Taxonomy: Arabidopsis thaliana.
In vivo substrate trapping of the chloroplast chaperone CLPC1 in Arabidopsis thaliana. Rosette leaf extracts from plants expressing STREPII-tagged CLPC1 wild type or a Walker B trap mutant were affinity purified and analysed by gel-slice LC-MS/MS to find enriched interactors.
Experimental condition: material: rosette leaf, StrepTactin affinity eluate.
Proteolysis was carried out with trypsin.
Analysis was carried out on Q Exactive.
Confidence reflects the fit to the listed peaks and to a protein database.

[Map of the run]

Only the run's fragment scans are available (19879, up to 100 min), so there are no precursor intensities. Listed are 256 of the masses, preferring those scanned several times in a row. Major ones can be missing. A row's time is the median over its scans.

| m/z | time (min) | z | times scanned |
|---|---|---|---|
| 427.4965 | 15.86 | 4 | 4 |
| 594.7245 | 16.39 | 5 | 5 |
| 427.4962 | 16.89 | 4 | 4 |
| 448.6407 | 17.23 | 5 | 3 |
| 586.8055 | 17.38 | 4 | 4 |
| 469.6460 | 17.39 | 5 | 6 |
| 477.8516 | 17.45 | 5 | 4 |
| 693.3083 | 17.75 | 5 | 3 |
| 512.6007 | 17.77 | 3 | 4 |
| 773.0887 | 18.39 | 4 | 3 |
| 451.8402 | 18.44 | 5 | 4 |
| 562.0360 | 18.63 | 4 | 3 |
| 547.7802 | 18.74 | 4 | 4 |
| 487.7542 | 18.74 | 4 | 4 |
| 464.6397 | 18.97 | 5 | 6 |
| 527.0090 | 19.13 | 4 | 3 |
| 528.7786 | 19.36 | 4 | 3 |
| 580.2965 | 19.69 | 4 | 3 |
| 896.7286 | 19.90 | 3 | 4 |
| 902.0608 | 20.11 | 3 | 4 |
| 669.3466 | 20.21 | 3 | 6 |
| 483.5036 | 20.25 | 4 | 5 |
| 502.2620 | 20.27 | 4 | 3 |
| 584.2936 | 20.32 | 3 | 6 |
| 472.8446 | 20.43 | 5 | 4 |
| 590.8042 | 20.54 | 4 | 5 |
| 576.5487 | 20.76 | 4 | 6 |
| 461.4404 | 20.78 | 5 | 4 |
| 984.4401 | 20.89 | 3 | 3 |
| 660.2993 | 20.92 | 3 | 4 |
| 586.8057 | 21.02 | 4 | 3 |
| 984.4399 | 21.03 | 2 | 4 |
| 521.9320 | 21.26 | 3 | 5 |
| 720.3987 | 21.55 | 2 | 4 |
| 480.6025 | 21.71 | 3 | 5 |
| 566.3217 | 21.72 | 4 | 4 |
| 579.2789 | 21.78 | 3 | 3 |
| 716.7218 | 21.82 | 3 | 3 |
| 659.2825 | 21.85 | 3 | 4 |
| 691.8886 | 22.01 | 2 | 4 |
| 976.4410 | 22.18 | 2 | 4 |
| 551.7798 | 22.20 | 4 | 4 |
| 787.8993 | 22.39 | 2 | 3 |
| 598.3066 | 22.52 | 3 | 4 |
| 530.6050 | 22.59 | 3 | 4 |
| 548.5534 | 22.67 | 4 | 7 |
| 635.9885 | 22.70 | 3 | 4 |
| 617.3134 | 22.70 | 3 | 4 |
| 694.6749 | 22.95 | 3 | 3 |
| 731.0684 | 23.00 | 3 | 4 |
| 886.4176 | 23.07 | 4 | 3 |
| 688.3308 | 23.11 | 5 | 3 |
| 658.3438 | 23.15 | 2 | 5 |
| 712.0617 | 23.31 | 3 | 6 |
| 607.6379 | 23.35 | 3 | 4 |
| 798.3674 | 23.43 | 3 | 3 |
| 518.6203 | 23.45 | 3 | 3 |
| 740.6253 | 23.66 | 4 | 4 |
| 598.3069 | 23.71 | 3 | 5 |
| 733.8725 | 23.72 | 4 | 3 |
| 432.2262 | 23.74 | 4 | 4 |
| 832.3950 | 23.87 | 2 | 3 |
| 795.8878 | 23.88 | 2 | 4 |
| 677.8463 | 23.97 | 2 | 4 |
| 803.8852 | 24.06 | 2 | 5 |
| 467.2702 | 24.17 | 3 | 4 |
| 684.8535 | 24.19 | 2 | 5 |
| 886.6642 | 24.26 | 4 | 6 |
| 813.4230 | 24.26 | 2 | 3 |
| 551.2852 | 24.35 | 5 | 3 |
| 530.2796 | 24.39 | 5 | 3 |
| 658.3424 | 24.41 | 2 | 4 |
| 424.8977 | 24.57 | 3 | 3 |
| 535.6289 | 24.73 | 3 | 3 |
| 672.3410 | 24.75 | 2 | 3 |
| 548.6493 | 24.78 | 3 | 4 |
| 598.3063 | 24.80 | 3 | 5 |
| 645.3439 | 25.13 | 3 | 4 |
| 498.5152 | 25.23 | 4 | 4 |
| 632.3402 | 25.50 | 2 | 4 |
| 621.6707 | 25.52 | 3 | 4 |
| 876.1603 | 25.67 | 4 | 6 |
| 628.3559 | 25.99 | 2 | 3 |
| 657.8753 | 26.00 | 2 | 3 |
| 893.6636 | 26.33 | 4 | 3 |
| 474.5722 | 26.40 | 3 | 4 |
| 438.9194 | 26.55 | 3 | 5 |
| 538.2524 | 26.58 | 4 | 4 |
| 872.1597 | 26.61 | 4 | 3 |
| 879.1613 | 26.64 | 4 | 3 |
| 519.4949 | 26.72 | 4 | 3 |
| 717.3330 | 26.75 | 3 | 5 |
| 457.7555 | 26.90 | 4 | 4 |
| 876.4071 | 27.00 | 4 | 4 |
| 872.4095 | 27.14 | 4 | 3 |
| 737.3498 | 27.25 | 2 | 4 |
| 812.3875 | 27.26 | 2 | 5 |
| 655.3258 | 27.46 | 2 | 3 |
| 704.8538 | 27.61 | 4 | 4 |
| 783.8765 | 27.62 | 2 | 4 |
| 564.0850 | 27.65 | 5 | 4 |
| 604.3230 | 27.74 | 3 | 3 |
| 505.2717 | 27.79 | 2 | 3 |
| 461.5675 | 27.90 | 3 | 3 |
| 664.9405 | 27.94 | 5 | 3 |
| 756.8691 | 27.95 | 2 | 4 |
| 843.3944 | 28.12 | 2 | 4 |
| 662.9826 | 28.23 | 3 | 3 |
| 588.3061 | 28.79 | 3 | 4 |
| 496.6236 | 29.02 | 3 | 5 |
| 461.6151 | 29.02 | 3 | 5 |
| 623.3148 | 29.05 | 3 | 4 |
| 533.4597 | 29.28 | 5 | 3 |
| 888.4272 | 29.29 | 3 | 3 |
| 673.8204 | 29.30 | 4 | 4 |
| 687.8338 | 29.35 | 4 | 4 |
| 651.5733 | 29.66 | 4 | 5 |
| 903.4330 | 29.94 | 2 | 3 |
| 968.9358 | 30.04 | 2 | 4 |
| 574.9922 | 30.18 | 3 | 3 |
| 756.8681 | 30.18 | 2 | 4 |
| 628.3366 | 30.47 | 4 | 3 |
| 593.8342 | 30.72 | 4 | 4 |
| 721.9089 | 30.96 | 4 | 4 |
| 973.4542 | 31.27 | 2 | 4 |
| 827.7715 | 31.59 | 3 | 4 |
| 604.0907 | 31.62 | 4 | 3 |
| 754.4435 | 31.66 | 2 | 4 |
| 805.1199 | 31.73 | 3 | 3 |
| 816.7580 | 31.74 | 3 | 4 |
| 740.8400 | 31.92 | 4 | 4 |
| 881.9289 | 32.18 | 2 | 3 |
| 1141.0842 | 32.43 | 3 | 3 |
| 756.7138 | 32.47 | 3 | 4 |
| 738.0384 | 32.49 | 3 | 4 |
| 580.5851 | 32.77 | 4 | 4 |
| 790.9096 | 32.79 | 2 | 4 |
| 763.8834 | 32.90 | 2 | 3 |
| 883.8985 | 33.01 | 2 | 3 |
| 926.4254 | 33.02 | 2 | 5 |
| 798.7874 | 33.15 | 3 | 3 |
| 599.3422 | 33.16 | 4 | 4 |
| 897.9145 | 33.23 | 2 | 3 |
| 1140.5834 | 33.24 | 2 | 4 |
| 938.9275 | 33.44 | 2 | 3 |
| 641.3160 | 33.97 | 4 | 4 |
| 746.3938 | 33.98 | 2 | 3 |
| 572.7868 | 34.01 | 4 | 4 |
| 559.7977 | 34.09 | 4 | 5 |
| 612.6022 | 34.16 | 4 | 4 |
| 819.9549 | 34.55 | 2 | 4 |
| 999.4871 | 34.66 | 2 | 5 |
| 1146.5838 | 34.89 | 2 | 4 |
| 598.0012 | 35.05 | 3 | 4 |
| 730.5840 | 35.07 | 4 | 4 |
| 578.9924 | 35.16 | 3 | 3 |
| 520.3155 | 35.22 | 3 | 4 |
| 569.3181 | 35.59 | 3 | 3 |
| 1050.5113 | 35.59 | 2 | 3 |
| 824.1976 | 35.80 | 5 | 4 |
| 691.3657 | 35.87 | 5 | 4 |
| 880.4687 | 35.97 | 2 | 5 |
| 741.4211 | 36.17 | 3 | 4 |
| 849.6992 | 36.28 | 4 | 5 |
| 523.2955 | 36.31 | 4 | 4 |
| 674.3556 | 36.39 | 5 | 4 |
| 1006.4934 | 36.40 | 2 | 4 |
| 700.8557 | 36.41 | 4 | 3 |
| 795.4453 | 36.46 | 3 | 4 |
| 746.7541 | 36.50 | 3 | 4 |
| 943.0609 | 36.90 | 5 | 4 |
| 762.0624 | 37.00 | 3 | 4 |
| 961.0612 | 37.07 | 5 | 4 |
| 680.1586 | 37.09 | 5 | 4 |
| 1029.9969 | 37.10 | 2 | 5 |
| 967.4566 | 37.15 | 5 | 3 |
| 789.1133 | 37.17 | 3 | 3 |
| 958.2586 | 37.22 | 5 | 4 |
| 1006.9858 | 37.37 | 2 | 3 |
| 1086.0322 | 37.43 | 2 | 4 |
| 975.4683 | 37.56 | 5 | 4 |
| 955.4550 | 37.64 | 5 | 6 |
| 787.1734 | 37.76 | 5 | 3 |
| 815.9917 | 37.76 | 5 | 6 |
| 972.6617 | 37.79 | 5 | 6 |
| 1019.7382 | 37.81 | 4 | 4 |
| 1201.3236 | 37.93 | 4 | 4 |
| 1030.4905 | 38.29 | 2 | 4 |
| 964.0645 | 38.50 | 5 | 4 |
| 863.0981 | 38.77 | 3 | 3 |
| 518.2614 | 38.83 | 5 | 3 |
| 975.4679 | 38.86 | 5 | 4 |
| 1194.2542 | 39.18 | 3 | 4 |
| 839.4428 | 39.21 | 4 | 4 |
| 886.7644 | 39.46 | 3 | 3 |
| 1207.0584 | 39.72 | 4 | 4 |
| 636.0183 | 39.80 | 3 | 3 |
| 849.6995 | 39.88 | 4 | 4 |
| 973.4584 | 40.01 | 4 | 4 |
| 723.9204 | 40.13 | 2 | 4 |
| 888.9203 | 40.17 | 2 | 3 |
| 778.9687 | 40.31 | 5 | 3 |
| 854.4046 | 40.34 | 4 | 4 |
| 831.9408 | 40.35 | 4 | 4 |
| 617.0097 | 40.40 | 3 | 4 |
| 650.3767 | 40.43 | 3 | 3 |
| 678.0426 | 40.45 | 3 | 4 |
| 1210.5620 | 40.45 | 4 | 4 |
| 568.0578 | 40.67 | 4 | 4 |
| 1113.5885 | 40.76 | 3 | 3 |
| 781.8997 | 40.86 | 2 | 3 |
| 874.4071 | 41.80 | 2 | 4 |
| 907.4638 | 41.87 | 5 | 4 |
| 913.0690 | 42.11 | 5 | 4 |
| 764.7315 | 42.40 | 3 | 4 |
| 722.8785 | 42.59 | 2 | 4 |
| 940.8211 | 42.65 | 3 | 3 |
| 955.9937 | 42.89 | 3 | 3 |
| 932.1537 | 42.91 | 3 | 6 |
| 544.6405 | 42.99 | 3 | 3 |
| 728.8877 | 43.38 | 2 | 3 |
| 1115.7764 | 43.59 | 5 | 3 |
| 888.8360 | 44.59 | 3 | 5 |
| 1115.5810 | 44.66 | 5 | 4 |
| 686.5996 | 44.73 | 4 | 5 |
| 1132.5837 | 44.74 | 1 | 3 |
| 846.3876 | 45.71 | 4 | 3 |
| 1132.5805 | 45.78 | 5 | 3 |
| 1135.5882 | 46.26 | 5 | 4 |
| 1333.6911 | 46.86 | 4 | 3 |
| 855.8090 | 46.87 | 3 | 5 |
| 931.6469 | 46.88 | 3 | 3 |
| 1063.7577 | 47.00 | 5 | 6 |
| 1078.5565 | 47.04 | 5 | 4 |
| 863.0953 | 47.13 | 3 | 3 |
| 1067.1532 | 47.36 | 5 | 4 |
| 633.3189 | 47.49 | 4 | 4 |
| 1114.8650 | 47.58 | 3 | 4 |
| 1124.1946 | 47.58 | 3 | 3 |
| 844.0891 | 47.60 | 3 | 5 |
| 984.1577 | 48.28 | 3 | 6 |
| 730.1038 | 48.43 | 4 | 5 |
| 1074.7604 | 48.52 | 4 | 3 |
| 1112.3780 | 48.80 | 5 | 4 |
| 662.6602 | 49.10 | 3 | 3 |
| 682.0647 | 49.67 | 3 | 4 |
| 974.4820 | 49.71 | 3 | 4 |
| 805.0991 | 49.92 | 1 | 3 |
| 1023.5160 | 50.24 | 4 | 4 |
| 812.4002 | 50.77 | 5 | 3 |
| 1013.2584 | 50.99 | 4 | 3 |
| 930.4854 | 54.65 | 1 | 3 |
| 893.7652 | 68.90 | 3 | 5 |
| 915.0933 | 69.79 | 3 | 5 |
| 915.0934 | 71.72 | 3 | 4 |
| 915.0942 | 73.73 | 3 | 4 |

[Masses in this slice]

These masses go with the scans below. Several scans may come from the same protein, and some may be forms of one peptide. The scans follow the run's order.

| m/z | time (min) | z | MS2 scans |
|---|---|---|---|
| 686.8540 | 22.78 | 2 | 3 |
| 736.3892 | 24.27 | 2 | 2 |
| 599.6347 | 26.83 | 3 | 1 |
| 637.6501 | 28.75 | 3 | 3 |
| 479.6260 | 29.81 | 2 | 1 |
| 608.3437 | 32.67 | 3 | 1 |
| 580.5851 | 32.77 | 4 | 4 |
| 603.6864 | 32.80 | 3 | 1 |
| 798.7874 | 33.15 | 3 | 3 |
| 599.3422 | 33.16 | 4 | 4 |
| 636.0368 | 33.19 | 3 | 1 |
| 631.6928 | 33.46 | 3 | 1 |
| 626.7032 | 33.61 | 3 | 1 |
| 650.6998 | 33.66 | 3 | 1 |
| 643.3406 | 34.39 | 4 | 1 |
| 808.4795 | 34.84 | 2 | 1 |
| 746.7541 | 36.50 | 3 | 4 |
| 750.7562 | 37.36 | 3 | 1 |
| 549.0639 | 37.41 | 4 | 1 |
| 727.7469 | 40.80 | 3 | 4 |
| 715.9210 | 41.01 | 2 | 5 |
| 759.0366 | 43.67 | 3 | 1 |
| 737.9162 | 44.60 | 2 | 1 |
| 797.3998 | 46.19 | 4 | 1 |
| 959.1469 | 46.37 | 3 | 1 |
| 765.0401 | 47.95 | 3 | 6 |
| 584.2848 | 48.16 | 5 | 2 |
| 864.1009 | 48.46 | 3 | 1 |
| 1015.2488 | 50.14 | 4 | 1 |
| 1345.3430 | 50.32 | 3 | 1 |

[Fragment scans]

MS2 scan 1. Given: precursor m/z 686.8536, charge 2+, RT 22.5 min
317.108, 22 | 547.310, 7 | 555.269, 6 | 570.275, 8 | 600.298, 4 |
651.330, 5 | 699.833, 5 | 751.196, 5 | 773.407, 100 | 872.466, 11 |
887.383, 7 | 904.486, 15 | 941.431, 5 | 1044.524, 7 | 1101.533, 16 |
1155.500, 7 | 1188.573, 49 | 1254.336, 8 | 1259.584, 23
Fragment matches:
547.310 y5+
773.407 y7+ +PE
872.466 y8+ +V
1044.524 y9+ +D(cam)
1101.533 y10+ +G
1188.573 y11+ +S
600.298 b6+
317.108 SGD(cam) internal
570.275 PETIE internal
Candidates:
1. IASGD(cam)VPETIEGK, probability 0.90

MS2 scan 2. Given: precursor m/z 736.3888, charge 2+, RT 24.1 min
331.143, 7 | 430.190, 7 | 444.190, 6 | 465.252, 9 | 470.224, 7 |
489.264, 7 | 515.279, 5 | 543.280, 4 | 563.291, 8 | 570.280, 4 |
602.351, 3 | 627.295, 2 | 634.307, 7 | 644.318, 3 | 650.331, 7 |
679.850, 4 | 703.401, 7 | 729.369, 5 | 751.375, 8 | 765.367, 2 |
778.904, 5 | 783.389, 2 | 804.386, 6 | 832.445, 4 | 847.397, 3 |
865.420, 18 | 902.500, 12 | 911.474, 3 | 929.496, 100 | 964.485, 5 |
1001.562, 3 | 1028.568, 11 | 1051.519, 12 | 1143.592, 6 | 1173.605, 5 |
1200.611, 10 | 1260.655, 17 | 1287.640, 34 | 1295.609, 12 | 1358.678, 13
Against scan 1, the neutral mass is about 99.07 Da heavier. Moved by the same mass: that scan's y9+ to 1143.592 (y10+ here), y10+ to 1200.611 (y11+ here), y11+ to 1287.640 (y12+ here).
Fragment matches:
489.264 y4+
602.351 y5+ +I
703.401 y6+ +T
832.445 y7+ +E
929.496 y8+ +P
465.252 y8++
1028.568 y9+ +V
1143.592 y10+ +D
1200.611 y11+ +G
1287.640 y12+ +S
644.318 y12++
1358.678 y13+ +A
679.850 y13++
543.280 b6+
911.474 y8-H2O+
563.291 y10-H2O++
751.375 b8-H2O+
515.279 a6+
570.280 PETIE internal
Candidates:
1. IASGDVPETIEGK(fo)K, probability 0.80

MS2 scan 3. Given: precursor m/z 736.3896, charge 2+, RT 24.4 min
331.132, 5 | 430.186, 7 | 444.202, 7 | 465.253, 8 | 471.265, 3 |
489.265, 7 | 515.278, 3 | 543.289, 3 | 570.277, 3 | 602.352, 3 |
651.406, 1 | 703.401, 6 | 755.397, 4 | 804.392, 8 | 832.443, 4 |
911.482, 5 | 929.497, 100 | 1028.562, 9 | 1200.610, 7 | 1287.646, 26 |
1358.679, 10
Fragment matches:
489.265 y4+
602.352 y5+ +I
703.401 y6+ +T
832.443 y7+ +E
929.497 y8+ +P
465.253 y8++
1028.562 y9+ +V
1200.610 y11+ +GD
1287.646 y12+ +S
1358.679 y13+ +A
911.482 y8-H2O+
570.277 PETIE internal
Candidates:
1. IASGDVPETIEGK(fo)K, probability 0.90

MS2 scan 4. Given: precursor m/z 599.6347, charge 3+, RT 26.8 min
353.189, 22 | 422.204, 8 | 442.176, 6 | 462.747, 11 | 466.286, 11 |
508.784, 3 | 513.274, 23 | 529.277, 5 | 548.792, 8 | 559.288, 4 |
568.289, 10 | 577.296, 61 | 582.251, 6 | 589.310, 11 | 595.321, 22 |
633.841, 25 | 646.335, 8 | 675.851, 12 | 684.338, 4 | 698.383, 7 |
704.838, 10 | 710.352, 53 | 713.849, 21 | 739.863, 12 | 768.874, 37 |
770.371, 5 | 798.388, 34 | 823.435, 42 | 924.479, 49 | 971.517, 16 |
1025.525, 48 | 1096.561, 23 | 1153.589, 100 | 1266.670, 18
Fragment matches:
466.286 y3+ +YRK
595.321 y4+ +E
710.352 y5+ +D
823.435 y6+ +L
924.479 y7+ +T
462.747 y7++
1025.525 y8+ +T
513.274 y8++
1096.561 y9+ +A
548.792 y9++
1153.589 y10+ +G
577.296 y10++
1266.670 y11+ +I
633.841 y11++
713.849 y12++ +C(cam)
568.289 y10-H2O++
704.838 y12-H2O++
768.874 y13-H2O++
353.189 b3-H2O+
Candidates:
1. ELQC(cam)IGATTLDEYRK, probability 0.50
2. ELQC(cam)IGATTIDEYRK, probability 0.50
The I/L forms fit the peaks equally well.

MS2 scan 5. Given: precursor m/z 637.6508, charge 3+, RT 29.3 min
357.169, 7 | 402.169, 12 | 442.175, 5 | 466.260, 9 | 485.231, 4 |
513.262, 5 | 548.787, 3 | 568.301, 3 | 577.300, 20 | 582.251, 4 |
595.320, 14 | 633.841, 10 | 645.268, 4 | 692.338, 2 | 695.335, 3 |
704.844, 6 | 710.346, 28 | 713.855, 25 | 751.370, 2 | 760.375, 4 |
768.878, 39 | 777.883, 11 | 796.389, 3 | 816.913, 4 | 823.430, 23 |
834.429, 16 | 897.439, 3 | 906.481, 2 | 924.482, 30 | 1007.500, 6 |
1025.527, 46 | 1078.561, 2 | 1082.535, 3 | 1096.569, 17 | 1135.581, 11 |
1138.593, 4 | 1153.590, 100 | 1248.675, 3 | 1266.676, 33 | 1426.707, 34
Fragment matches:
595.320 y4+
710.346 y5+ +D
823.430 y6+ +L
924.482 y7+ +T
1025.527 y8+ +T
513.262 y8++
1096.569 y9+ +A
548.787 y9++
1153.590 y10+ +G
577.300 y10++
1266.676 y11+ +I
633.841 y11++
1426.707 y12+ +C(cam)
713.855 y12++
777.883 y13++ +Q
834.429 y14++ +L
485.231 b4+
645.268 b5+ +C(cam)
692.338 y5-H2O+
906.481 y7-H2O+
1078.561 y9-H2O+
1135.581 y10-H2O+
568.301 y10-H2O++
1248.675 y11-H2O+
704.844 y12-H2O++
768.878 y13-H2O++
Candidates:
1. GE(cam)LQC(cam)IGATTLDEYRK, probability 0.25
2. (cam)-GELQC(cam)IGATTLDEYRK, probability 0.25
3. (cam)-GELQC(cam)IGATTIDEYRK, probability 0.25

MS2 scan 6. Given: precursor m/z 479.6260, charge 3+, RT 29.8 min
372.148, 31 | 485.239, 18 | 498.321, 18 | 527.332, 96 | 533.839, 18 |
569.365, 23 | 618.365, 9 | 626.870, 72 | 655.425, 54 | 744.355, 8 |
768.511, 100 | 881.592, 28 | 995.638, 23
Fragment matches:
527.332 y5+
655.425 y6+ +K
768.511 y7+ +L
881.592 y8+ +I
995.638 y9+ +N
498.321 y9++
533.839 y10++ +A
569.365 y11++ +A
626.870 y12++ +D
618.365 y12-NH3++
Candidates:
1. AIDAANILKPALAR, probability 0.99

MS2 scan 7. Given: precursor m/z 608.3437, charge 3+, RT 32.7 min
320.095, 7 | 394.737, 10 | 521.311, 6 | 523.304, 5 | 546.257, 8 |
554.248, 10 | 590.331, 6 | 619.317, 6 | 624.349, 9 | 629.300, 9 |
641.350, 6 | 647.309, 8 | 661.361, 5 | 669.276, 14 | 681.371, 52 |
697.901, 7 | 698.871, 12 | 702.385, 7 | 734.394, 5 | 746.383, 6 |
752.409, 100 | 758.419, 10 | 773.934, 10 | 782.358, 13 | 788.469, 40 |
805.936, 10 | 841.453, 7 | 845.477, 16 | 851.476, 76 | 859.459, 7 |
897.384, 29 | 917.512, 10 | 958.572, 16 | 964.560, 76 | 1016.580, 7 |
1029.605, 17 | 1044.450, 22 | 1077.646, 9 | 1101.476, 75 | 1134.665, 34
Fragment matches:
523.304 y3+ +K(cam)YR
624.349 y4+ +T
681.371 y5+ +G
752.409 y6+ +A
851.476 y7+ +V
964.560 y8+ +L
1077.646 y9+ +L
1134.665 y10+ +G
641.350 y11++ +M(ox)
698.871 y12++ +D
805.936 y14++ +TL
746.383 b7+
859.459 b8+ +L
734.394 y6-H2O+
773.934 y14-CH4SO++
841.453 b8-H2O+
320.095 DM(ox)G internal
Candidates:
1. VITLDM(ox)GLLVAGTK(cam)YR, probability 0.70

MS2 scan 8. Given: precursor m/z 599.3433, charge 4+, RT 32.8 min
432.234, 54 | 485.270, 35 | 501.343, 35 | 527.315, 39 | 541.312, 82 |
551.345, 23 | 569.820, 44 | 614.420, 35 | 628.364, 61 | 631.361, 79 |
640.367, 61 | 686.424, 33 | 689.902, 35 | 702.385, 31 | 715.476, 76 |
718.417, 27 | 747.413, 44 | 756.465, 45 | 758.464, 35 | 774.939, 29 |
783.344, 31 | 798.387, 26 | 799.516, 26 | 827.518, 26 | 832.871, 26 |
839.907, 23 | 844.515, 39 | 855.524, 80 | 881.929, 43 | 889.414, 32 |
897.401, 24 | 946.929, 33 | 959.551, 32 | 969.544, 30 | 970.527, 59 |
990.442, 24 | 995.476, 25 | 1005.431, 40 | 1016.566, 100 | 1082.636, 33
Fragment matches:
501.343 y4+
614.420 y5+ +I
715.476 y6+ +T
1016.566 y8+ +DE(cam)
432.234 b3+ +RFQ
628.364 b5+ +PV
756.465 b6+ +K
855.524 b7+ +V
541.312 b9++ +PE
640.367 b11++ +PT
689.902 b12++ +V
747.413 b13++ +D
631.361 b11-H2O++
Candidates:
1. RFQPVKVPEPTVDE(cam)TIQILK, probability 0.40
2. RFQPVKVPEPTVD(cam)ETIQILK, probability 0.35
The doubt is over which residue is modified.

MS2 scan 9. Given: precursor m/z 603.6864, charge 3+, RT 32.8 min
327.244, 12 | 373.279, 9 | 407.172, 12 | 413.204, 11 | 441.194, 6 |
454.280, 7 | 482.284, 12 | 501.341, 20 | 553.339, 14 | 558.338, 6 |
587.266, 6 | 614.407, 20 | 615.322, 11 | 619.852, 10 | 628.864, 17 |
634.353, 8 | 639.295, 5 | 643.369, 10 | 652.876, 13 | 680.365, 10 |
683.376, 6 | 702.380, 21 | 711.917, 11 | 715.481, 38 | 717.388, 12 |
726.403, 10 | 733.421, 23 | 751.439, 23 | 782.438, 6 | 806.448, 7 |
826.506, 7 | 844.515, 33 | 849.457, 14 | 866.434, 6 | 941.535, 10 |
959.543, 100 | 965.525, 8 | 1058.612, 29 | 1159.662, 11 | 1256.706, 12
Fragment matches:
373.279 y3+ +ILK
501.341 y4+ +Q
715.481 y6+ +TI
844.515 y7+ +E
959.543 y8+ +D
1058.612 y9+ +V
1159.662 y10+ +T
1256.706 y11+ +P
628.864 y11++
327.244 b3+ +VKV
553.339 b5+ +PE
751.439 b7+ +PT
965.525 b9+ +VD
826.506 y7-H2O+
941.535 y8-H2O+
619.852 y11-H2O++
782.438 y14-H2O++
733.421 b7-H2O+
413.204 PTVD internal
Candidates:
1. VKVPEPTVDETIQILK, probability 0.99

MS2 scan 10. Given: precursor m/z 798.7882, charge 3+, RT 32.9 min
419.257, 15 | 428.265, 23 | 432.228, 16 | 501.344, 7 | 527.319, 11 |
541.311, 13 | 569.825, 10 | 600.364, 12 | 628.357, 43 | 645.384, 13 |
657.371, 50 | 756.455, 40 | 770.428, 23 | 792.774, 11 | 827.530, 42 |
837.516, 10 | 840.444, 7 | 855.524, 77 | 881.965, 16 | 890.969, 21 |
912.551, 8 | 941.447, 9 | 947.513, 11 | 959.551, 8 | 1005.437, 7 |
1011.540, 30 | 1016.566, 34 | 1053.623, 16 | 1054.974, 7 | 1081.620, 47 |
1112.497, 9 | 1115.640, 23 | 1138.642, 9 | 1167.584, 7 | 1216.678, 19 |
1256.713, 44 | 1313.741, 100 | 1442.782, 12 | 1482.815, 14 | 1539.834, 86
Fragment matches:
501.344 y4+
1016.566 y8+
1115.640 y9+ +V
1216.678 y10+ +T
1313.741 y11+ +P
657.371 y11++
1442.782 y12+ +E
1539.834 y13+ +P
770.428 y13++
628.357 b5+
756.455 b6+ +K
855.524 b7+ +V
428.265 b7++
1081.620 b9+ +PE
541.311 b9++
840.444 b14++
890.969 b15++ +T
947.513 b16++ +I
1011.540 b17++ +Q
837.516 b7-H2O+
419.257 b7-H2O++
881.965 b15-H2O++
600.364 a5+
827.530 a7+
1053.623 a9+
Candidates:
1. RFQPVKVPEPTVDE(cam)TIQILK, probability 0.40
2. RFQPVKVPEPTVD(cam)ETIQILK, probability 0.35
The doubt is over which residue is modified.

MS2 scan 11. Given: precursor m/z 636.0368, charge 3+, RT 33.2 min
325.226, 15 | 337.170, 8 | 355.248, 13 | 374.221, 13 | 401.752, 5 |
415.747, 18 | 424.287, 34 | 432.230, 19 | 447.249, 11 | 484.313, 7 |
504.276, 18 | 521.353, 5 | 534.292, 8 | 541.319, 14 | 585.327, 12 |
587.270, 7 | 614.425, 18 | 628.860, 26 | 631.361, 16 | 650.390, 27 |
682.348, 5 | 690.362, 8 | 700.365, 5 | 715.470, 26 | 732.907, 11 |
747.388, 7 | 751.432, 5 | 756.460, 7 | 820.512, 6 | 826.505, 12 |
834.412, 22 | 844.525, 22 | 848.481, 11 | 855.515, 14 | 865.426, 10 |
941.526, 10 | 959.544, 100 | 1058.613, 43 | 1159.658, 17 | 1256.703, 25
Against scan 9, the neutral mass is about 97.05 Da heavier. The peaks in common include that scan's y6+, y7+, y8+, y9+, y10+, y11+ and y11++. Moved by the same mass: that scan's b3+ to 424.287 (b4+ here), b5+ to 650.390 (b6+ here), b7+ to 848.481 (b8+ here).
Fragment matches:
614.425 y5+
715.470 y6+ +T
844.525 y7+ +E
959.544 y8+ +D
1058.613 y9+ +V
1159.658 y10+ +T
1256.703 y11+ +P
628.860 y11++
325.226 b3+ +PVK
424.287 b4+ +V
521.353 b5+ +P
650.390 b6+ +E
374.221 b7++ +P
848.481 b8+ +T
484.313 y4-NH3+
826.505 y7-H2O+
941.526 y8-H2O+
732.907 y13-H2O++
415.747 b8-H2O++
Candidates:
1. PVKVPEPTVDETIQILK, probability 0.99

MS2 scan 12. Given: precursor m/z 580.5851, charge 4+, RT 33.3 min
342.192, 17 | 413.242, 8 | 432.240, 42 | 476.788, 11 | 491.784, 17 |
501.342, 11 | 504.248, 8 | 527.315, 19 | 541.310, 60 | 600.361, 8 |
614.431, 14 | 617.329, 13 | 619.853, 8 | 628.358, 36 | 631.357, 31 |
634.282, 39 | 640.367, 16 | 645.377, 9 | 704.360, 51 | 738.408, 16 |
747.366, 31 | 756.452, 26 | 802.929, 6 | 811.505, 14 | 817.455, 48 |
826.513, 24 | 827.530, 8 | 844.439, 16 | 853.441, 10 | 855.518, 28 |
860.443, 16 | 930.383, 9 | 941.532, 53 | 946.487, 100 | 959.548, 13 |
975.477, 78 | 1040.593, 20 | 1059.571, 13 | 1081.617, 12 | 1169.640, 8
Fragment matches:
501.342 y4+
614.431 y5+ +I
941.532 y8+ +D(-h2o)ET
1040.593 y9+ +V
619.853 y11++ +PT
432.240 b3+ +RFQ
628.358 b5+ +PV
756.452 b6+ +K
855.518 b7+ +V
476.788 b8++ +P
1081.617 b9+ +E
541.310 b9++
640.367 b11++ +PT
738.408 b13++ +VD(-h2o)
802.929 b14++ +E
853.441 b15++ +T
826.513 y7-H2O+
631.357 b11-H2O++
844.439 b15-H2O++
600.361 a5+
827.530 a7+
Candidates:
1. RFQPVKVPEPTVD(-h2o)ETIQILK, probability 0.70
2. RFQPVKVPEPT(-h2o)VDETIQILK, probability 0.10
3. RFQPVKVPEPTVDE(-h2o)TIQILK, probability 0.05
The doubt is over which residue is modified.

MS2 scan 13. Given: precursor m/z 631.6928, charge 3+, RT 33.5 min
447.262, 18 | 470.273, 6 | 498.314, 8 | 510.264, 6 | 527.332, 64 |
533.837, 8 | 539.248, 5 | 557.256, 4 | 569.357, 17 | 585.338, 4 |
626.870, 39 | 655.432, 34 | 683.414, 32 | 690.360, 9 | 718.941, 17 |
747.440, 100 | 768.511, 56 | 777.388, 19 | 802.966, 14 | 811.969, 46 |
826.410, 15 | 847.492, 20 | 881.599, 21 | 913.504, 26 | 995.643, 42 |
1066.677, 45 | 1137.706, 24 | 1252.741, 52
Compared with scan 6, the neutral mass is about 456.20 Da heavier. Recurring here: that scan's y6+, y7+, y8+, y9+, y9++, y10++, y11++ and y12++.
Fragment matches:
527.332 y5+
655.432 y6+ +K
768.511 y7+ +L
881.599 y8+ +I
995.643 y9+ +N
498.314 y9++
1066.677 y10+ +A
533.837 y10++
1137.706 y11+ +A
569.357 y11++
1252.741 y12+ +D
626.870 y12++
683.414 y13++ +I
718.941 y14++ +A
747.440 y15++ +G
811.969 y16++ +E
847.492 y17++ +A
802.966 y16-H2O++
Candidates:
1. AGAAEGAIDAANILKPALAR, probability 0.99

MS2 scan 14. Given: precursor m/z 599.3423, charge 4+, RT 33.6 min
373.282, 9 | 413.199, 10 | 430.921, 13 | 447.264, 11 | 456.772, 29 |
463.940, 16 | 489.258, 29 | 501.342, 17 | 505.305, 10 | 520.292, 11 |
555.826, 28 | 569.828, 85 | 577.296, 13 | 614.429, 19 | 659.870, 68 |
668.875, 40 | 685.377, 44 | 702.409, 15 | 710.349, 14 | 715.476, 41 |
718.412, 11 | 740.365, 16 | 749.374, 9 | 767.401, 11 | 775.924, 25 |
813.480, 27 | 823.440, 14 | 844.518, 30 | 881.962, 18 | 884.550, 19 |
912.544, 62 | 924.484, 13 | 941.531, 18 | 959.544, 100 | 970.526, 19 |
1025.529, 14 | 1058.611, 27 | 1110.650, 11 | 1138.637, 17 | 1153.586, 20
Relative to scan 11, the neutral mass is about 488.25 Da heavier. Recurring here: that scan's y5+, y6+, y7+, y8+ and y9+. Moved by the same mass: that scan's b3+ to 813.480 (b6+ here), b4+ to 912.544 (b7+ here), b6+ to 1138.637 (b9+ here).
Fragment matches:
373.282 y3+ +ILK
501.342 y4+ +Q
614.429 y5+ +I
715.476 y6+ +T
844.518 y7+ +E
959.544 y8+ +D
1058.611 y9+ +V
489.258 b3+ +(cam)-RFQ
685.377 b5+ +PV
813.480 b6+ +K
912.544 b7+ +V
456.772 b7++
505.305 b8++ +P
1138.637 b9+ +E
569.828 b9++
668.875 b11++ +PT
718.412 b12++ +V
775.924 b13++ +D
941.531 y8-H2O+
659.870 b11-H2O++
767.401 b13-NH3++
881.962 b15-H2O++
884.550 a7+
1110.650 a9+
Candidates:
1. (cam)-RFQPVKVPEPTVDETIQILK, probability 0.55

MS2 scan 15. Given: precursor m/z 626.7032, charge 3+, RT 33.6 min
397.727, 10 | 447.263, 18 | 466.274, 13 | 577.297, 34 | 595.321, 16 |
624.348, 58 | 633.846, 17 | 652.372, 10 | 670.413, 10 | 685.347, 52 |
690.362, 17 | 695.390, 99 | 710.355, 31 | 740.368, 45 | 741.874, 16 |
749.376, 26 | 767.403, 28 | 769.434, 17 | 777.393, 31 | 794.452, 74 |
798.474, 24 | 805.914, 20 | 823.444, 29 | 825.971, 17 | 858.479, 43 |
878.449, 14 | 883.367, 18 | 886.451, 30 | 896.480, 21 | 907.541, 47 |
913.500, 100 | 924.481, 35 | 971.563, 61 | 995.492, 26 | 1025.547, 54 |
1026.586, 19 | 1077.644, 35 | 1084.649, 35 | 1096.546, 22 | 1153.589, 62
Fragment matches:
466.274 y3+ +KYR
624.348 y5+ +GT
695.390 y6+ +A
794.452 y7+ +V
397.727 y7++
907.541 y8+ +L
1077.644 y10+ +GL
769.434 y14++
825.971 y15++ +I
670.413 b6+
858.479 b8+ +MG
971.563 b9+ +L
1084.649 b10+ +L
Candidates:
1. KVITLDMGLLVAGTKYR, probability 0.99

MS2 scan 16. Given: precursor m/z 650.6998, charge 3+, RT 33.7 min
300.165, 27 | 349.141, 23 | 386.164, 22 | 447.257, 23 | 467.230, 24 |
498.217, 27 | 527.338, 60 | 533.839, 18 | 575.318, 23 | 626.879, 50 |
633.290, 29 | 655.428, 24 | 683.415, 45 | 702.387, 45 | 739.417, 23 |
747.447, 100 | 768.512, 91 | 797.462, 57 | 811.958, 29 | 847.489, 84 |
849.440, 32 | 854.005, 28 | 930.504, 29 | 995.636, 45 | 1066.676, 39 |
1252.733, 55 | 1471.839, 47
Relative to scan 13, this peptide measures about 57.02 Da heavier. The peaks in common include that scan's y10+, y10++, y12+, y12++, y13++, y15++, y16++ and y17++.
Fragment matches:
527.338 y5+
655.428 y6+ +K
768.512 y7+ +L
995.636 y9+ +NI
1066.676 y10+ +A
533.839 y10++
1252.733 y12+ +DA
626.879 y12++
683.415 y13++ +I
747.447 y15++ +GA
811.958 y16++ +E
847.489 y17++ +A
Candidates:
1. GAGAAEGAIDAANILKPALAR, probability 0.99

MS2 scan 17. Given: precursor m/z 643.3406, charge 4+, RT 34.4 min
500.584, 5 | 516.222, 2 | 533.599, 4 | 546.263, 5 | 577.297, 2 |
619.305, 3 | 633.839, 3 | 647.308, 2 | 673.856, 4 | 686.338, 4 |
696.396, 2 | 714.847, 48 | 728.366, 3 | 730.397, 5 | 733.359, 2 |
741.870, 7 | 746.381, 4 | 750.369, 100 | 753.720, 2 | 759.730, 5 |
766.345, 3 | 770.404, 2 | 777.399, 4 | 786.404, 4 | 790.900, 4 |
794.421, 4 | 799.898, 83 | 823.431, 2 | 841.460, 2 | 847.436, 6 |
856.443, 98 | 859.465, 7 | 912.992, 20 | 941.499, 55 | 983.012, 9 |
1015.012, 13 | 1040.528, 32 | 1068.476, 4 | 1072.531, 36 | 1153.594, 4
Fragment matches:
766.345 y6+
686.338 y10++
714.847 y11++ +G
750.369 y12++ +A
500.584 y12+++
799.898 y13++ +V
533.599 y13+++
856.443 y14++ +L
912.992 y15++ +L
941.499 y16++ +G
1015.012 y17++ +M(ox)
1072.531 y18++ +D
746.381 b7+
859.465 b8+ +L
1068.476 y8-NH3+
790.900 y13-H2O++
847.436 y14-H2O++
983.012 y17-CH4SO++
1040.528 y18-CH4SO++
728.366 b7-H2O+
841.460 b8-H2O+
Candidates:
1. VITLDM(ox)GLLVAGTK(cam)YRGEFEER, probability 0.30

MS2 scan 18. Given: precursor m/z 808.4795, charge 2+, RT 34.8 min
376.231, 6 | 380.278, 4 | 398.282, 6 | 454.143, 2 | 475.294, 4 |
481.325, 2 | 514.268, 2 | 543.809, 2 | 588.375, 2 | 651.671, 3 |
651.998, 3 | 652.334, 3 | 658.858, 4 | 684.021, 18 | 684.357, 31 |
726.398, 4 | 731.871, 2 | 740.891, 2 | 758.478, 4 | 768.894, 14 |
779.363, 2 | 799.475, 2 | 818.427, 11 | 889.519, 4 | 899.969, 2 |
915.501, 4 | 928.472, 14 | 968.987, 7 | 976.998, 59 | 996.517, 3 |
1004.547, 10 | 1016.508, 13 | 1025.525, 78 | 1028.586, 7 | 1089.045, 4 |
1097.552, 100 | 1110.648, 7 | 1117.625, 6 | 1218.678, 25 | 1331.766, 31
Fragment matches:
475.294 y5+
588.375 y6+ +L
758.478 y8+ +GL
889.519 y9+ +M
1004.547 y10+ +D
1117.625 y11+ +L
1218.678 y12+ +T
1331.766 y13+ +I
398.282 b3+ +K(cam)VI
915.501 b8+
1028.586 b9+ +L
799.475 precursor-H2O++
Candidates:
1. K(cam)VITLDMGLLVAGTK, probability 0.45
2. (cam)-KVITLDMGLLVAGTK, probability 0.30
The doubt is over which residue is modified.

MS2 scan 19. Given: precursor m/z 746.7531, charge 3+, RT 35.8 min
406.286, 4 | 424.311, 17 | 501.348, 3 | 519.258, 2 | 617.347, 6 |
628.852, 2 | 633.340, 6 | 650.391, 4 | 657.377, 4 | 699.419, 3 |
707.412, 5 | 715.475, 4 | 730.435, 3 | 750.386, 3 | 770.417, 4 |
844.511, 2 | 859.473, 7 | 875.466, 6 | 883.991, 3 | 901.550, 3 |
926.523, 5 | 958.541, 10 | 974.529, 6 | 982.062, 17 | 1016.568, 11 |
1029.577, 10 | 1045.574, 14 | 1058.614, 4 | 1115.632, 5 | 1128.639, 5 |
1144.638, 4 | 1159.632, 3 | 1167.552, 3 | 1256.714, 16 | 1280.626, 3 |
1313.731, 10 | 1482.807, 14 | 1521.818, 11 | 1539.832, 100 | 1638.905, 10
Fragment matches:
501.348 y4+
715.475 y6+ +TI
844.511 y7+ +E
1016.568 y8+ +D(cam)
1115.632 y9+ +V
1313.731 y11+ +PT
657.377 y11++
1539.832 y13+ +PE
770.417 y13++
1638.905 y14+ +V
883.991 y15++ +K
982.062 y17++ +PV
699.419 b6+
1521.818 y13-H2O+
650.391 PVKVPE internal
Candidates:
1. FQPVKVPEPTVD(cam)ETIQILK, probability 0.40
2. FQPVKVPEPTVDE(cam)TIQILK, probability 0.30
The doubt is over which residue is modified.

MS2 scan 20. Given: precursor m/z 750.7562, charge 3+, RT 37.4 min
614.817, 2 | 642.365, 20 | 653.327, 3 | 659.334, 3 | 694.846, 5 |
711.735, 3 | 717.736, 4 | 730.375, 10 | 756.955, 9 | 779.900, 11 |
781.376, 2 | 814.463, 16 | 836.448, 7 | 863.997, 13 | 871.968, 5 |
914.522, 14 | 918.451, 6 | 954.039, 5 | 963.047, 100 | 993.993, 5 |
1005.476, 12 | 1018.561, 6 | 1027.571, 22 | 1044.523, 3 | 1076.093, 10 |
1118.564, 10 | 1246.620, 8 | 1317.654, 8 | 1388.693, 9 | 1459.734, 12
Fragment matches:
756.955 y12++
814.463 y13++ +D
863.997 y14++ +V
914.522 y15++ +T
963.047 y16++ +P
642.365 y16+++
1027.571 y17++ +E
1076.093 y18++ +P
717.736 y18+++
954.039 y16-H2O++
1018.561 y17-H2O++
Candidates:
1. VPEPTVDETIQILK(cam)GLRER, probability 0.20
2. VPEPTVDE(cam)TIQILKGLRER, probability 0.10
3. VPEPTVDETIQILKGLRE(cam)R, probability 0.05
The doubt is over which residue is modified.

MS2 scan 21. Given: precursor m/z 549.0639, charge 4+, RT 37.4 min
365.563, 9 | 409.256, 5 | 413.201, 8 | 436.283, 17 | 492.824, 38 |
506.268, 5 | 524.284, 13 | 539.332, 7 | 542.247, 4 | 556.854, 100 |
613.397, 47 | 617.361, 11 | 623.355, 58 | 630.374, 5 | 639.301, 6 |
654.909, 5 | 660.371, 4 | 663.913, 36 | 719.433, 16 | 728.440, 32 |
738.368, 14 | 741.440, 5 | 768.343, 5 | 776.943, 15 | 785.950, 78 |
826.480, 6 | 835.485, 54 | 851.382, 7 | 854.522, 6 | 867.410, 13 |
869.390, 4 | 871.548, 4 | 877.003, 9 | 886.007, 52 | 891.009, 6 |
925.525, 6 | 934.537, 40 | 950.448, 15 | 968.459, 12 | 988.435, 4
Fragment matches:
630.374 y5+
871.548 y7+ +LK
436.283 y7++
492.824 y8++ +I
556.854 y9++ +Q
613.397 y10++ +I
409.256 y10+++
663.913 y11++ +T
728.440 y12++ +E
785.950 y13++ +D
835.485 y14++ +V
886.007 y15++ +T
934.537 y16++ +P
623.355 y16+++
738.368 b7+
867.410 b8+ +E
968.459 b9+ +T
741.440 y6-NH3+
854.522 y7-NH3+
654.909 y11-H2O++
719.433 y12-H2O++
776.943 y13-H2O++
826.480 y14-H2O++
877.003 y15-H2O++
925.525 y16-H2O++
506.268 b5-H2O+
950.448 b9-H2O+
413.201 PTVD internal
542.247 PTVDE internal
639.301 PEPTVD internal
Candidates:
1. VPEPTVDETIQILKGLRER, probability 0.98

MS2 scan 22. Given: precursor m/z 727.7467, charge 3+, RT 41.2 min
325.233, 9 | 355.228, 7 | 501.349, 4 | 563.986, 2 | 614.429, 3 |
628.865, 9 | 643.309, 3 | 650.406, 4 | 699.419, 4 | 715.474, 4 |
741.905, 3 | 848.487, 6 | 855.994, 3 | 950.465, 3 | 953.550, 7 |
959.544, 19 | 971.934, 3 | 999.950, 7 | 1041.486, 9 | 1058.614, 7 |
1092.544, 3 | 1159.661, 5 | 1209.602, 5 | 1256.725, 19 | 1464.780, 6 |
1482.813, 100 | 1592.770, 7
Relative to scan 11, the neutral mass is about 275.13 Da heavier. Recurring here: scan 11's y5+, y6+, y8+, y9+, y10+, y11+ and y11++. Moved by the same mass: scan 11's b4+ to 699.419 (b6+ here).
Fragment matches:
501.349 y4+
614.429 y5+ +I
715.474 y6+ +T
959.544 y8+ +DE
1058.614 y9+ +V
1159.661 y10+ +T
1256.725 y11+ +P
628.865 y11++
1482.813 y13+ +PE
741.905 y13++
953.550 y17++
699.419 b6+
1464.780 y13-H2O+
Candidates:
1. FQPVKVPEPTVDETIQILK, probability 0.99

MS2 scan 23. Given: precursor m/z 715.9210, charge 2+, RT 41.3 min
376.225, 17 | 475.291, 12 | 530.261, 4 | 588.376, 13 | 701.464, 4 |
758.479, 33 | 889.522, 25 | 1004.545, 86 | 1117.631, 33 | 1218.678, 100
Fragment matches:
376.225 y4+
475.291 y5+ +V
588.376 y6+ +L
701.464 y7+ +L
758.479 y8+ +G
889.522 y9+ +M
1004.545 y10+ +D
1117.631 y11+ +L
1218.678 y12+ +T
Candidates:
1. VITLDMGLLVAGTK, probability 0.99

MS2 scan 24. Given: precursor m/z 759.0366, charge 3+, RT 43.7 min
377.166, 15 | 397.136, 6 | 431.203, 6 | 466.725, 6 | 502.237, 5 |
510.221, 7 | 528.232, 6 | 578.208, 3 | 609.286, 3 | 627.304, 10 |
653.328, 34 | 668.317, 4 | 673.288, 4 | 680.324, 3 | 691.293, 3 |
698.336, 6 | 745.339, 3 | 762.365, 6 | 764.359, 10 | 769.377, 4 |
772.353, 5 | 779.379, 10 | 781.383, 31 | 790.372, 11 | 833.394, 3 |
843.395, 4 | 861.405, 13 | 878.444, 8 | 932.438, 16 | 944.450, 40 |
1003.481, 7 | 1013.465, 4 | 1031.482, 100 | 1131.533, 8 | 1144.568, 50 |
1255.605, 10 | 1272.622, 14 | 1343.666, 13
Fragment matches:
653.328 y5+
781.383 y6+ +Q
944.450 y7+ +Y
1031.482 y8+ +S
1144.568 y9+ +L
1272.622 y10+ +Q
1343.666 y11+ +A
578.208 b5+
691.293 b6+ +L
790.372 b7+ +V
861.405 b8+ +A
932.438 b9+ +A
1003.481 b10+ +A
1131.533 b11+ +Q
764.359 y6-NH3+
1013.465 y8-H2O+
1255.605 y10-NH3+
673.288 b6-H2O+
772.353 b7-H2O+
843.395 b8-H2O+
762.365 a7+
Candidates:
1. YTD(-h2o)ESLVAAAQLSYQYISDR, probability 0.40
2. YT(-h2o)DESLVAAAQLSYQYISDR, probability 0.20
3. YTDE(-h2o)SLVAAAQLSYQYISDR, probability 0.15
4. YTDES(-h2o)LVAAAQLSYQYISDR, probability 0.10
The doubt is over which residue is modified.

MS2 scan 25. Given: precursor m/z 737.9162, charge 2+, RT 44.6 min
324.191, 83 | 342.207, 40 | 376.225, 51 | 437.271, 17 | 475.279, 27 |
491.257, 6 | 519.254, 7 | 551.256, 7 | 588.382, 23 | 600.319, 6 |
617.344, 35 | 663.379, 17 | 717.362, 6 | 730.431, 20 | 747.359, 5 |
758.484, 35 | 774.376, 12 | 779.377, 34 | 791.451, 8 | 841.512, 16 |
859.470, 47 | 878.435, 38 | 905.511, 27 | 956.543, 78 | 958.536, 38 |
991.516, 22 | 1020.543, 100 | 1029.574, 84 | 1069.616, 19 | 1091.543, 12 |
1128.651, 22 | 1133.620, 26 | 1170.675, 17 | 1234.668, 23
Against scan 23, the neutral mass is about 43.99 Da heavier. Recurring here: scan 23's y4+, y5+, y6+ and y8+.
Fragment matches:
376.225 y4+
475.279 y5+ +V
588.382 y6+ +L
758.484 y8+ +GL
905.511 y9+ +M(ox)
1020.543 y10+ +D
1133.620 y11+ +L
1234.668 y12+ +T
342.207 b3+ +(fo)-VIT
717.362 b6+ +LDM(ox)
774.376 b7+ +G
1170.675 b11+
956.543 y10-CH4SO+
324.191 b3-H2O+
437.271 b4-H2O+
Candidates:
1. (fo)-VITLDM(ox)GLLVAGTK, probability 0.85

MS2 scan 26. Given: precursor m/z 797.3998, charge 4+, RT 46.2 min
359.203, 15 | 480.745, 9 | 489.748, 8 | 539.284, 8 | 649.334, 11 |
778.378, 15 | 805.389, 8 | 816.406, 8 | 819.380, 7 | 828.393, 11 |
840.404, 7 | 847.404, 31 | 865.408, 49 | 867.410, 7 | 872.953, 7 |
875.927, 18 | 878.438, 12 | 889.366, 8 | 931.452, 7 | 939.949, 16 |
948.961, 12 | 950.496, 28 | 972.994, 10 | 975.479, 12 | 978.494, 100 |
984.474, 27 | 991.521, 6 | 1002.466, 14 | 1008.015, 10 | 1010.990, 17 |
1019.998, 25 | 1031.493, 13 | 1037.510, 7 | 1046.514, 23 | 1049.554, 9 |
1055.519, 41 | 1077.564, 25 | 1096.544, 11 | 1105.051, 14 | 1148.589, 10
Fragment matches:
828.393 y13++
948.961 y15++ +QL
984.474 y16++ +A
1019.998 y17++ +A
1055.519 y18++ +A
1105.051 y19++ +V
649.334 b5+
778.378 b6+ +E
865.408 b7+ +S
978.494 b8+ +L
489.748 b8++
1077.564 b9+ +V
539.284 b9++
1148.589 b10+ +A
1096.544 y9-H2O+
819.380 y13-H2O++
875.927 y14-H2O++
939.949 y15-H2O++
975.479 y16-H2O++
1010.990 y17-H2O++
1046.514 y18-H2O++
847.404 b7-H2O+
480.745 b8-H2O++
950.496 a8+
Candidates:
1. LRYTDESLVAAAQLSYQYISDRFLPDK and an aluminium ion in place of three protons (+23.958 Da), position not fixed by the fragments, probability 0.40

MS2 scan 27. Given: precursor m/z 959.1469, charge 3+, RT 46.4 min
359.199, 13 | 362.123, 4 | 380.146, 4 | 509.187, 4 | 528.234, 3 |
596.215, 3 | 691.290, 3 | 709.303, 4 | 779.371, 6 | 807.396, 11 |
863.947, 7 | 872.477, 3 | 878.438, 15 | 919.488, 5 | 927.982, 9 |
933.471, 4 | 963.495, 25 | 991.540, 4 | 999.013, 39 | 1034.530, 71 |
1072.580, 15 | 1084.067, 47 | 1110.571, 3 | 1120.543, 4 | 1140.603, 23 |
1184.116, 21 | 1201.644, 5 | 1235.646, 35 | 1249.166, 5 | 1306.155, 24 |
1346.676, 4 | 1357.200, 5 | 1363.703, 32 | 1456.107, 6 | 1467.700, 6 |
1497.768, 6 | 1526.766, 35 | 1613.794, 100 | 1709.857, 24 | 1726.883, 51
Fragment matches:
359.199 y3+ +PDK
872.477 y7+
1072.580 y9+ +IS
1235.646 y10+ +Y
1363.703 y11+ +Q
1526.766 y12+ +Y
1613.794 y13+ +S
807.396 y13++
1726.883 y14+ +L
863.947 y14++
927.982 y15++ +Q
963.495 y16++ +A
999.013 y17++ +A
1034.530 y18++ +A
1084.067 y19++ +V
1140.603 y20++ +L
1184.116 y21++ +S
1306.155 y23++ +DE
380.146 b3+ +YTD
509.187 b4+ +E
596.215 b5+ +S
709.303 b6+ +L
1346.676 y11-NH3+
1709.857 y14-NH3+
691.290 b6-H2O+
1120.543 b20-NH3++
Candidates:
1. YTDESLVAAAQLSYQYISD(-h2o)RFLPDK, probability 0.75
2. YTDESLVAAAQLSYQYISDRFLPD(-h2o)K, probability 0.05
The doubt is over which residue is modified.

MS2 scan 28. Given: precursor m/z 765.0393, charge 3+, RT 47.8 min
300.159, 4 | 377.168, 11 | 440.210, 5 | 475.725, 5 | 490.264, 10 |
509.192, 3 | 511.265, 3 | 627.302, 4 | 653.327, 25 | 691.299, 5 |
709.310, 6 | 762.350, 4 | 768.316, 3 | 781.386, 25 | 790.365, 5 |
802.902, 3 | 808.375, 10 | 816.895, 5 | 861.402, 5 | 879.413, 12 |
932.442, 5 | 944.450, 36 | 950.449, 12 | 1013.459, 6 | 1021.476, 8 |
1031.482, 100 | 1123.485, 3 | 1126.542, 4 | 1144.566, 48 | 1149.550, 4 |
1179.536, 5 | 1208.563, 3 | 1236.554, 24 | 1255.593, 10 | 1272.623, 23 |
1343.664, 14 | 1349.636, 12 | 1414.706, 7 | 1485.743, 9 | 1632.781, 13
Fragment matches:
490.264 y4+
653.327 y5+ +Y
781.386 y6+ +Q
944.450 y7+ +Y
1031.482 y8+ +S
1144.566 y9+ +L
1272.623 y10+ +Q
1343.664 y11+ +A
1414.706 y12+ +A
1485.743 y13+ +A
509.192 b4+
709.310 b6+ +SL
808.375 b7+ +V
879.413 b8+ +A
950.449 b9+ +A
1021.476 b10+ +A
1149.550 b11+ +Q
1255.593 y10-NH3+
691.299 b6-H2O+
790.365 b7-H2O+
861.402 b8-H2O+
932.442 b9-H2O+
Candidates:
1. YTDESLVAAAQLSYQYISDR, probability 0.99

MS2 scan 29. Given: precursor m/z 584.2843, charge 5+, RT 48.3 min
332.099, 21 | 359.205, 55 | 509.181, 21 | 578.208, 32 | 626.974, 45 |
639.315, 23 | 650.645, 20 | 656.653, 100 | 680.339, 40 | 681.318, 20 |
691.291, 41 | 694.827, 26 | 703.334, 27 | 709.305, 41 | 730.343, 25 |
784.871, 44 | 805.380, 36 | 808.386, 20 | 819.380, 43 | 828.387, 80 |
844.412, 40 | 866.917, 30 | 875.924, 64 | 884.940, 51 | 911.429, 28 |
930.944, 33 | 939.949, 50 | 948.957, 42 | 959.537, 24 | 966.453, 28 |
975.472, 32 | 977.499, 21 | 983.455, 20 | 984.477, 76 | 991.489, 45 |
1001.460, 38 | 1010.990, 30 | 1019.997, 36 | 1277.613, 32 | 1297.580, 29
Fragment matches:
1001.460 y8+
1277.613 y10+ +YI
639.315 y10++
703.334 y11++ +Q
784.871 y12++ +Y
828.387 y13++ +S
948.957 y15++ +QL
984.477 y16++ +A
656.653 y16+++
1019.997 y17++ +A
680.339 y17+++
709.305 b6+
983.455 y8-H2O+
694.827 y11-NH3++
819.380 y13-H2O++
875.924 y14-H2O++
939.949 y15-H2O++
975.472 y16-H2O++
1010.990 y17-H2O++
578.208 b5-H2O+
691.291 b6-H2O+
Candidates:
1. YTDESLVAAAQLSYQYISDRFLPDK with an aluminium ion in place of three protons (+23.958 Da); the site is not settled, probability 0.90

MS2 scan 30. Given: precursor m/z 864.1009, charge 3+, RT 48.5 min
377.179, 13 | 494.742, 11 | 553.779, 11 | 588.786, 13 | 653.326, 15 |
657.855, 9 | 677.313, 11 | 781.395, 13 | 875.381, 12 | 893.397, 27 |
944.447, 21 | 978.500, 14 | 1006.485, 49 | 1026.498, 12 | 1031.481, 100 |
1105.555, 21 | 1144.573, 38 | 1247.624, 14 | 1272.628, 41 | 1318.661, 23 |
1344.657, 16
Fragment matches:
377.179 y3+ +SDR
653.326 y5+ +YI
781.395 y6+ +Q
944.447 y7+ +Y
1031.481 y8+ +S
1144.573 y9+ +L
1272.628 y10+ +Q
677.313 b5+
893.397 b7+ +ES
1006.485 b8+ +L
1105.555 b9+ +V
1247.624 b11+ +AA
1318.661 b12+ +A
875.381 b7-H2O+
494.742 b8-H2O++
Candidates:
1. (fo)-LRYTDESLVAAAQLSYQYISDR, probability 0.50
2. LRYTDES(fo)LVAAAQLSYQYISDR, probability 0.20
3. LRYT(fo)DESLVAAAQLSYQYISDR, probability 0.15
The doubt is over which residue is modified.

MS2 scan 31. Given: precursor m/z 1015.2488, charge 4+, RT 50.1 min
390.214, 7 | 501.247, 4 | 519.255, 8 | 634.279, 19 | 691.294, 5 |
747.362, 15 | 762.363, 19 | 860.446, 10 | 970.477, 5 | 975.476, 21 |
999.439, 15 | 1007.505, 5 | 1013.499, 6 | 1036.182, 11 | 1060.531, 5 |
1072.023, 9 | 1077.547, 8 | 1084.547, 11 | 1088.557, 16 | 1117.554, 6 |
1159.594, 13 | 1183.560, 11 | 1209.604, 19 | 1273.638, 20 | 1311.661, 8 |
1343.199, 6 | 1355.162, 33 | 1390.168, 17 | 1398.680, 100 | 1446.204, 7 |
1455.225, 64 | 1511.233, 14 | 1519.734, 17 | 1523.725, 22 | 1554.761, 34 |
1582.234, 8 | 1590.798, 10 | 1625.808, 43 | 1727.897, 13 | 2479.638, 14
Against scan 29, this peptide measures about 1140.58 Da heavier. Moved by the same mass, divided by the ion's charge: that scan's y10++ to 1209.604 (y21++ here), y11++ to 1273.638 (y22++ here), y12++ to 1355.162 (y23++ here), y13++ to 1398.680 (y24++ here), y16++ to 1554.761 (y27++ here).
Fragment matches:
390.214 y4+
519.255 y5+ +E
634.279 y6+ +D
747.362 y7+ +I
860.446 y8+ +L
975.476 y9+ +D
1088.557 y10+ +I
1159.594 y11+ +A
1523.725 y14+ +PD(al)K
762.363 y14++
970.477 y17++ +RFL
1209.604 y21++
1273.638 y22++ +Q
1355.162 y23++ +Y
1398.680 y24++ +S
1455.225 y25++ +L
1554.761 y27++ +AQ
1060.531 y28+++ +A
1625.808 y29++ +A
501.247 y5-H2O+
1390.168 y24-NH3++
1446.204 y25-H2O++
691.294 b6-H2O+
Candidates:
1. YTDESLVAAAQLSYQYISDRFLPDKAIDLIDEAGSR with an aluminium ion in place of three protons (+23.958 Da); the site is not settled, probability 0.90

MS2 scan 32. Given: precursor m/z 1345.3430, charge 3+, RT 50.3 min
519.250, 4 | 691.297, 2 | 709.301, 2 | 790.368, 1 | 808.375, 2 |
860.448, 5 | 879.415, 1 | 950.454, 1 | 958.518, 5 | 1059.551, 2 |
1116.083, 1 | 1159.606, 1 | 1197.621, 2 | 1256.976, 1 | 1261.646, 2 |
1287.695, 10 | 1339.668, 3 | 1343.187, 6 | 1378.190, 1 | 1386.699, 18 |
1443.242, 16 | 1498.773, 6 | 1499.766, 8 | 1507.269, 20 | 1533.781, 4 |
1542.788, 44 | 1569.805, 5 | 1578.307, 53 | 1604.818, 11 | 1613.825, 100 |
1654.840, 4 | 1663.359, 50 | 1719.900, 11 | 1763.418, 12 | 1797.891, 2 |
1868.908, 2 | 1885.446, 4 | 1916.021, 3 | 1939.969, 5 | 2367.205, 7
Against scan 31, this peptide measures about 23.96 Da lighter. Shared peaks include that scan's y5+, y8+ and y11+. Shifted by that mass, divided by the ion's charge: scan 31's y14+ to 1499.766, y17++ to 958.518, y21++ to 1197.621, y22++ to 1261.646, y23++ to 1343.187.
Fragment matches:
519.250 y5+
860.448 y8+ +LID
1159.606 y11+ +AID
1287.695 y12+ +K
1499.766 y14+ +PD
1916.021 y17+ +RFL
958.518 y17++
1059.551 y19++ +SD
1116.083 y20++ +I
1197.621 y21++ +Y
1261.646 y22++ +Q
1343.187 y23++ +Y
1386.699 y24++ +S
1443.242 y25++ +L
1507.269 y26++ +Q
1542.788 y27++ +A
1578.307 y28++ +A
1613.825 y29++ +A
1663.359 y30++ +V
1719.900 y31++ +L
1763.418 y32++ +S
1885.446 y34++ +DE
709.301 b6+
808.375 b7+ +V
879.415 b8+ +A
950.454 b9+ +A
1378.190 y24-NH3++
1498.773 y26-NH3++
1533.781 y27-H2O++
1569.805 y28-NH3++
1604.818 y29-H2O++
1654.840 y30-NH3++
691.297 b6-H2O+
790.368 b7-H2O+
1339.668 precursor-NH3+++
Candidates:
1. YTDESLVAAAQLSYQYISDRFLPDKAIDLIDEAGSR, probability 0.99

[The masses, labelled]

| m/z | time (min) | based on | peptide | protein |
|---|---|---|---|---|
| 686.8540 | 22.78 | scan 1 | IASGD(cam)VPETIEGK | CLPC1 (or a close relative) |
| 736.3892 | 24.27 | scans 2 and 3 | IASGDVPETIEGK(fo)K | CLPC1 |
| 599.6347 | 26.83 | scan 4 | ELQC(cam)IGATTLDEYRK (I or L uncertain) | CLPC1 (or a close relative) |
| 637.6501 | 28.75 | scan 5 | GE(cam)LQC(cam)IGATTLDEYRK (only a guess) | CLPC1 (or a close relative), if the peptide is right |
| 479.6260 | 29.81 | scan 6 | AIDAANILKPALAR | CLPC1 (or a close relative) |
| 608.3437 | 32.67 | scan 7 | VITLDM(ox)GLLVAGTK(cam)YR (uncertain) | CLPC1 (or a close relative), if the peptide is right |
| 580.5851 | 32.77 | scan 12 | RFQPVKVPEPTVD(-h2o)ETIQILK (site uncertain) | CLPC1 |
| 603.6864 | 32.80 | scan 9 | VKVPEPTVDETIQILK | CLPC1 |
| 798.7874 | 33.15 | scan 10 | RFQPVKVPEPTVDE(cam)TIQILK (only a guess) | CLPC1, if the peptide is right |
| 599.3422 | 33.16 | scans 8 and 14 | (cam)-RFQPVKVPEPTVDETIQILK (uncertain) | CLPC1, if the peptide is right |
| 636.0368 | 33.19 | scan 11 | PVKVPEPTVDETIQILK | CLPC1 |
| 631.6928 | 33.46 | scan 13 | AGAAEGAIDAANILKPALAR | CLPC1 (or a close relative) |
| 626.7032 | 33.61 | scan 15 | KVITLDMGLLVAGTKYR | CLPC1 |
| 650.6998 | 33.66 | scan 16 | GAGAAEGAIDAANILKPALAR | CLPC1 (or a close relative) |
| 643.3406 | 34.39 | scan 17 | VITLDM(ox)GLLVAGTK(cam)YRGEFEER (only a guess) | CLPC1 (or a close relative), if the peptide is right |
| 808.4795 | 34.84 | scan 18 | K(cam)VITLDMGLLVAGTK (only a guess) | CLPC1, if the peptide is right |
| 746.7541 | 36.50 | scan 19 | FQPVKVPEPTVD(cam)ETIQILK (only a guess) | CLPC1, if the peptide is right |
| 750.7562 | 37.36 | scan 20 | VPEPTVDETIQILK(cam)GLRER (only a guess) | CLPC1, if the peptide is right |
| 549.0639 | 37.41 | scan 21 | VPEPTVDETIQILKGLRER | CLPC1 |
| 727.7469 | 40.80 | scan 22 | FQPVKVPEPTVDETIQILK | CLPC1 |
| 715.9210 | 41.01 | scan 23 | VITLDMGLLVAGTK | CLPC1 (or a close relative) |
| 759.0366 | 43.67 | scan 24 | YTD(-h2o)ESLVAAAQLSYQYISDR (site uncertain) | CLPC1 |
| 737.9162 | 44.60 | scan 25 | (fo)-VITLDM(ox)GLLVAGTK | CLPC1 (or a close relative) |
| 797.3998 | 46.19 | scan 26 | LRYTDESLVAAAQLSYQYISDRFLPDK with an aluminium ion in place of three protons (+23.958 Da); the site is not settled (only a guess) | CLPC1, if the peptide is right |
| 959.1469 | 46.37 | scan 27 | YTDESLVAAAQLSYQYISD(-h2o)RFLPDK (uncertain) | CLPC1, if the peptide is right |
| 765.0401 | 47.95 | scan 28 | YTDESLVAAAQLSYQYISDR | CLPC1 |
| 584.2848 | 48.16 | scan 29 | YTDESLVAAAQLSYQYISDRFLPDK + an aluminium ion in place of three protons (+23.958 Da) (site open) | CLPC1 |
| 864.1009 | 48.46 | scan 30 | (fo)-LRYTDESLVAAAQLSYQYISDR (site uncertain) | CLPC1 |
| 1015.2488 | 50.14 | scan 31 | YTDESLVAAAQLSYQYISDRFLPDKAIDLIDEAGSR + an aluminium ion in place of three protons (+23.958 Da) (site open) | CLPC1 |
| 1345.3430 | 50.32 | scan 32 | YTDESLVAAAQLSYQYISDRFLPDKAIDLIDEAGSR | CLPC1 |

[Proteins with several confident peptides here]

- Scans 1, 3, 4, 6, 9, 11, 12, 13, 15, 16, 21, 22, 23, 24, 25, 28, 29, 30, 31 and 32: 17 peptides of Chaperone protein ClpC1, chloroplastic (CLPC1, Q9FI56). These scans cover residues 319-348, 380-400, 402-416, 427-451 and 458-495 of its 929 residues. 6 of the peptides could also come from a close relative. Scans 2, 5, 7, 8, 10, 14, 17, 18, 19, 20, 26 and 27 may belong here too.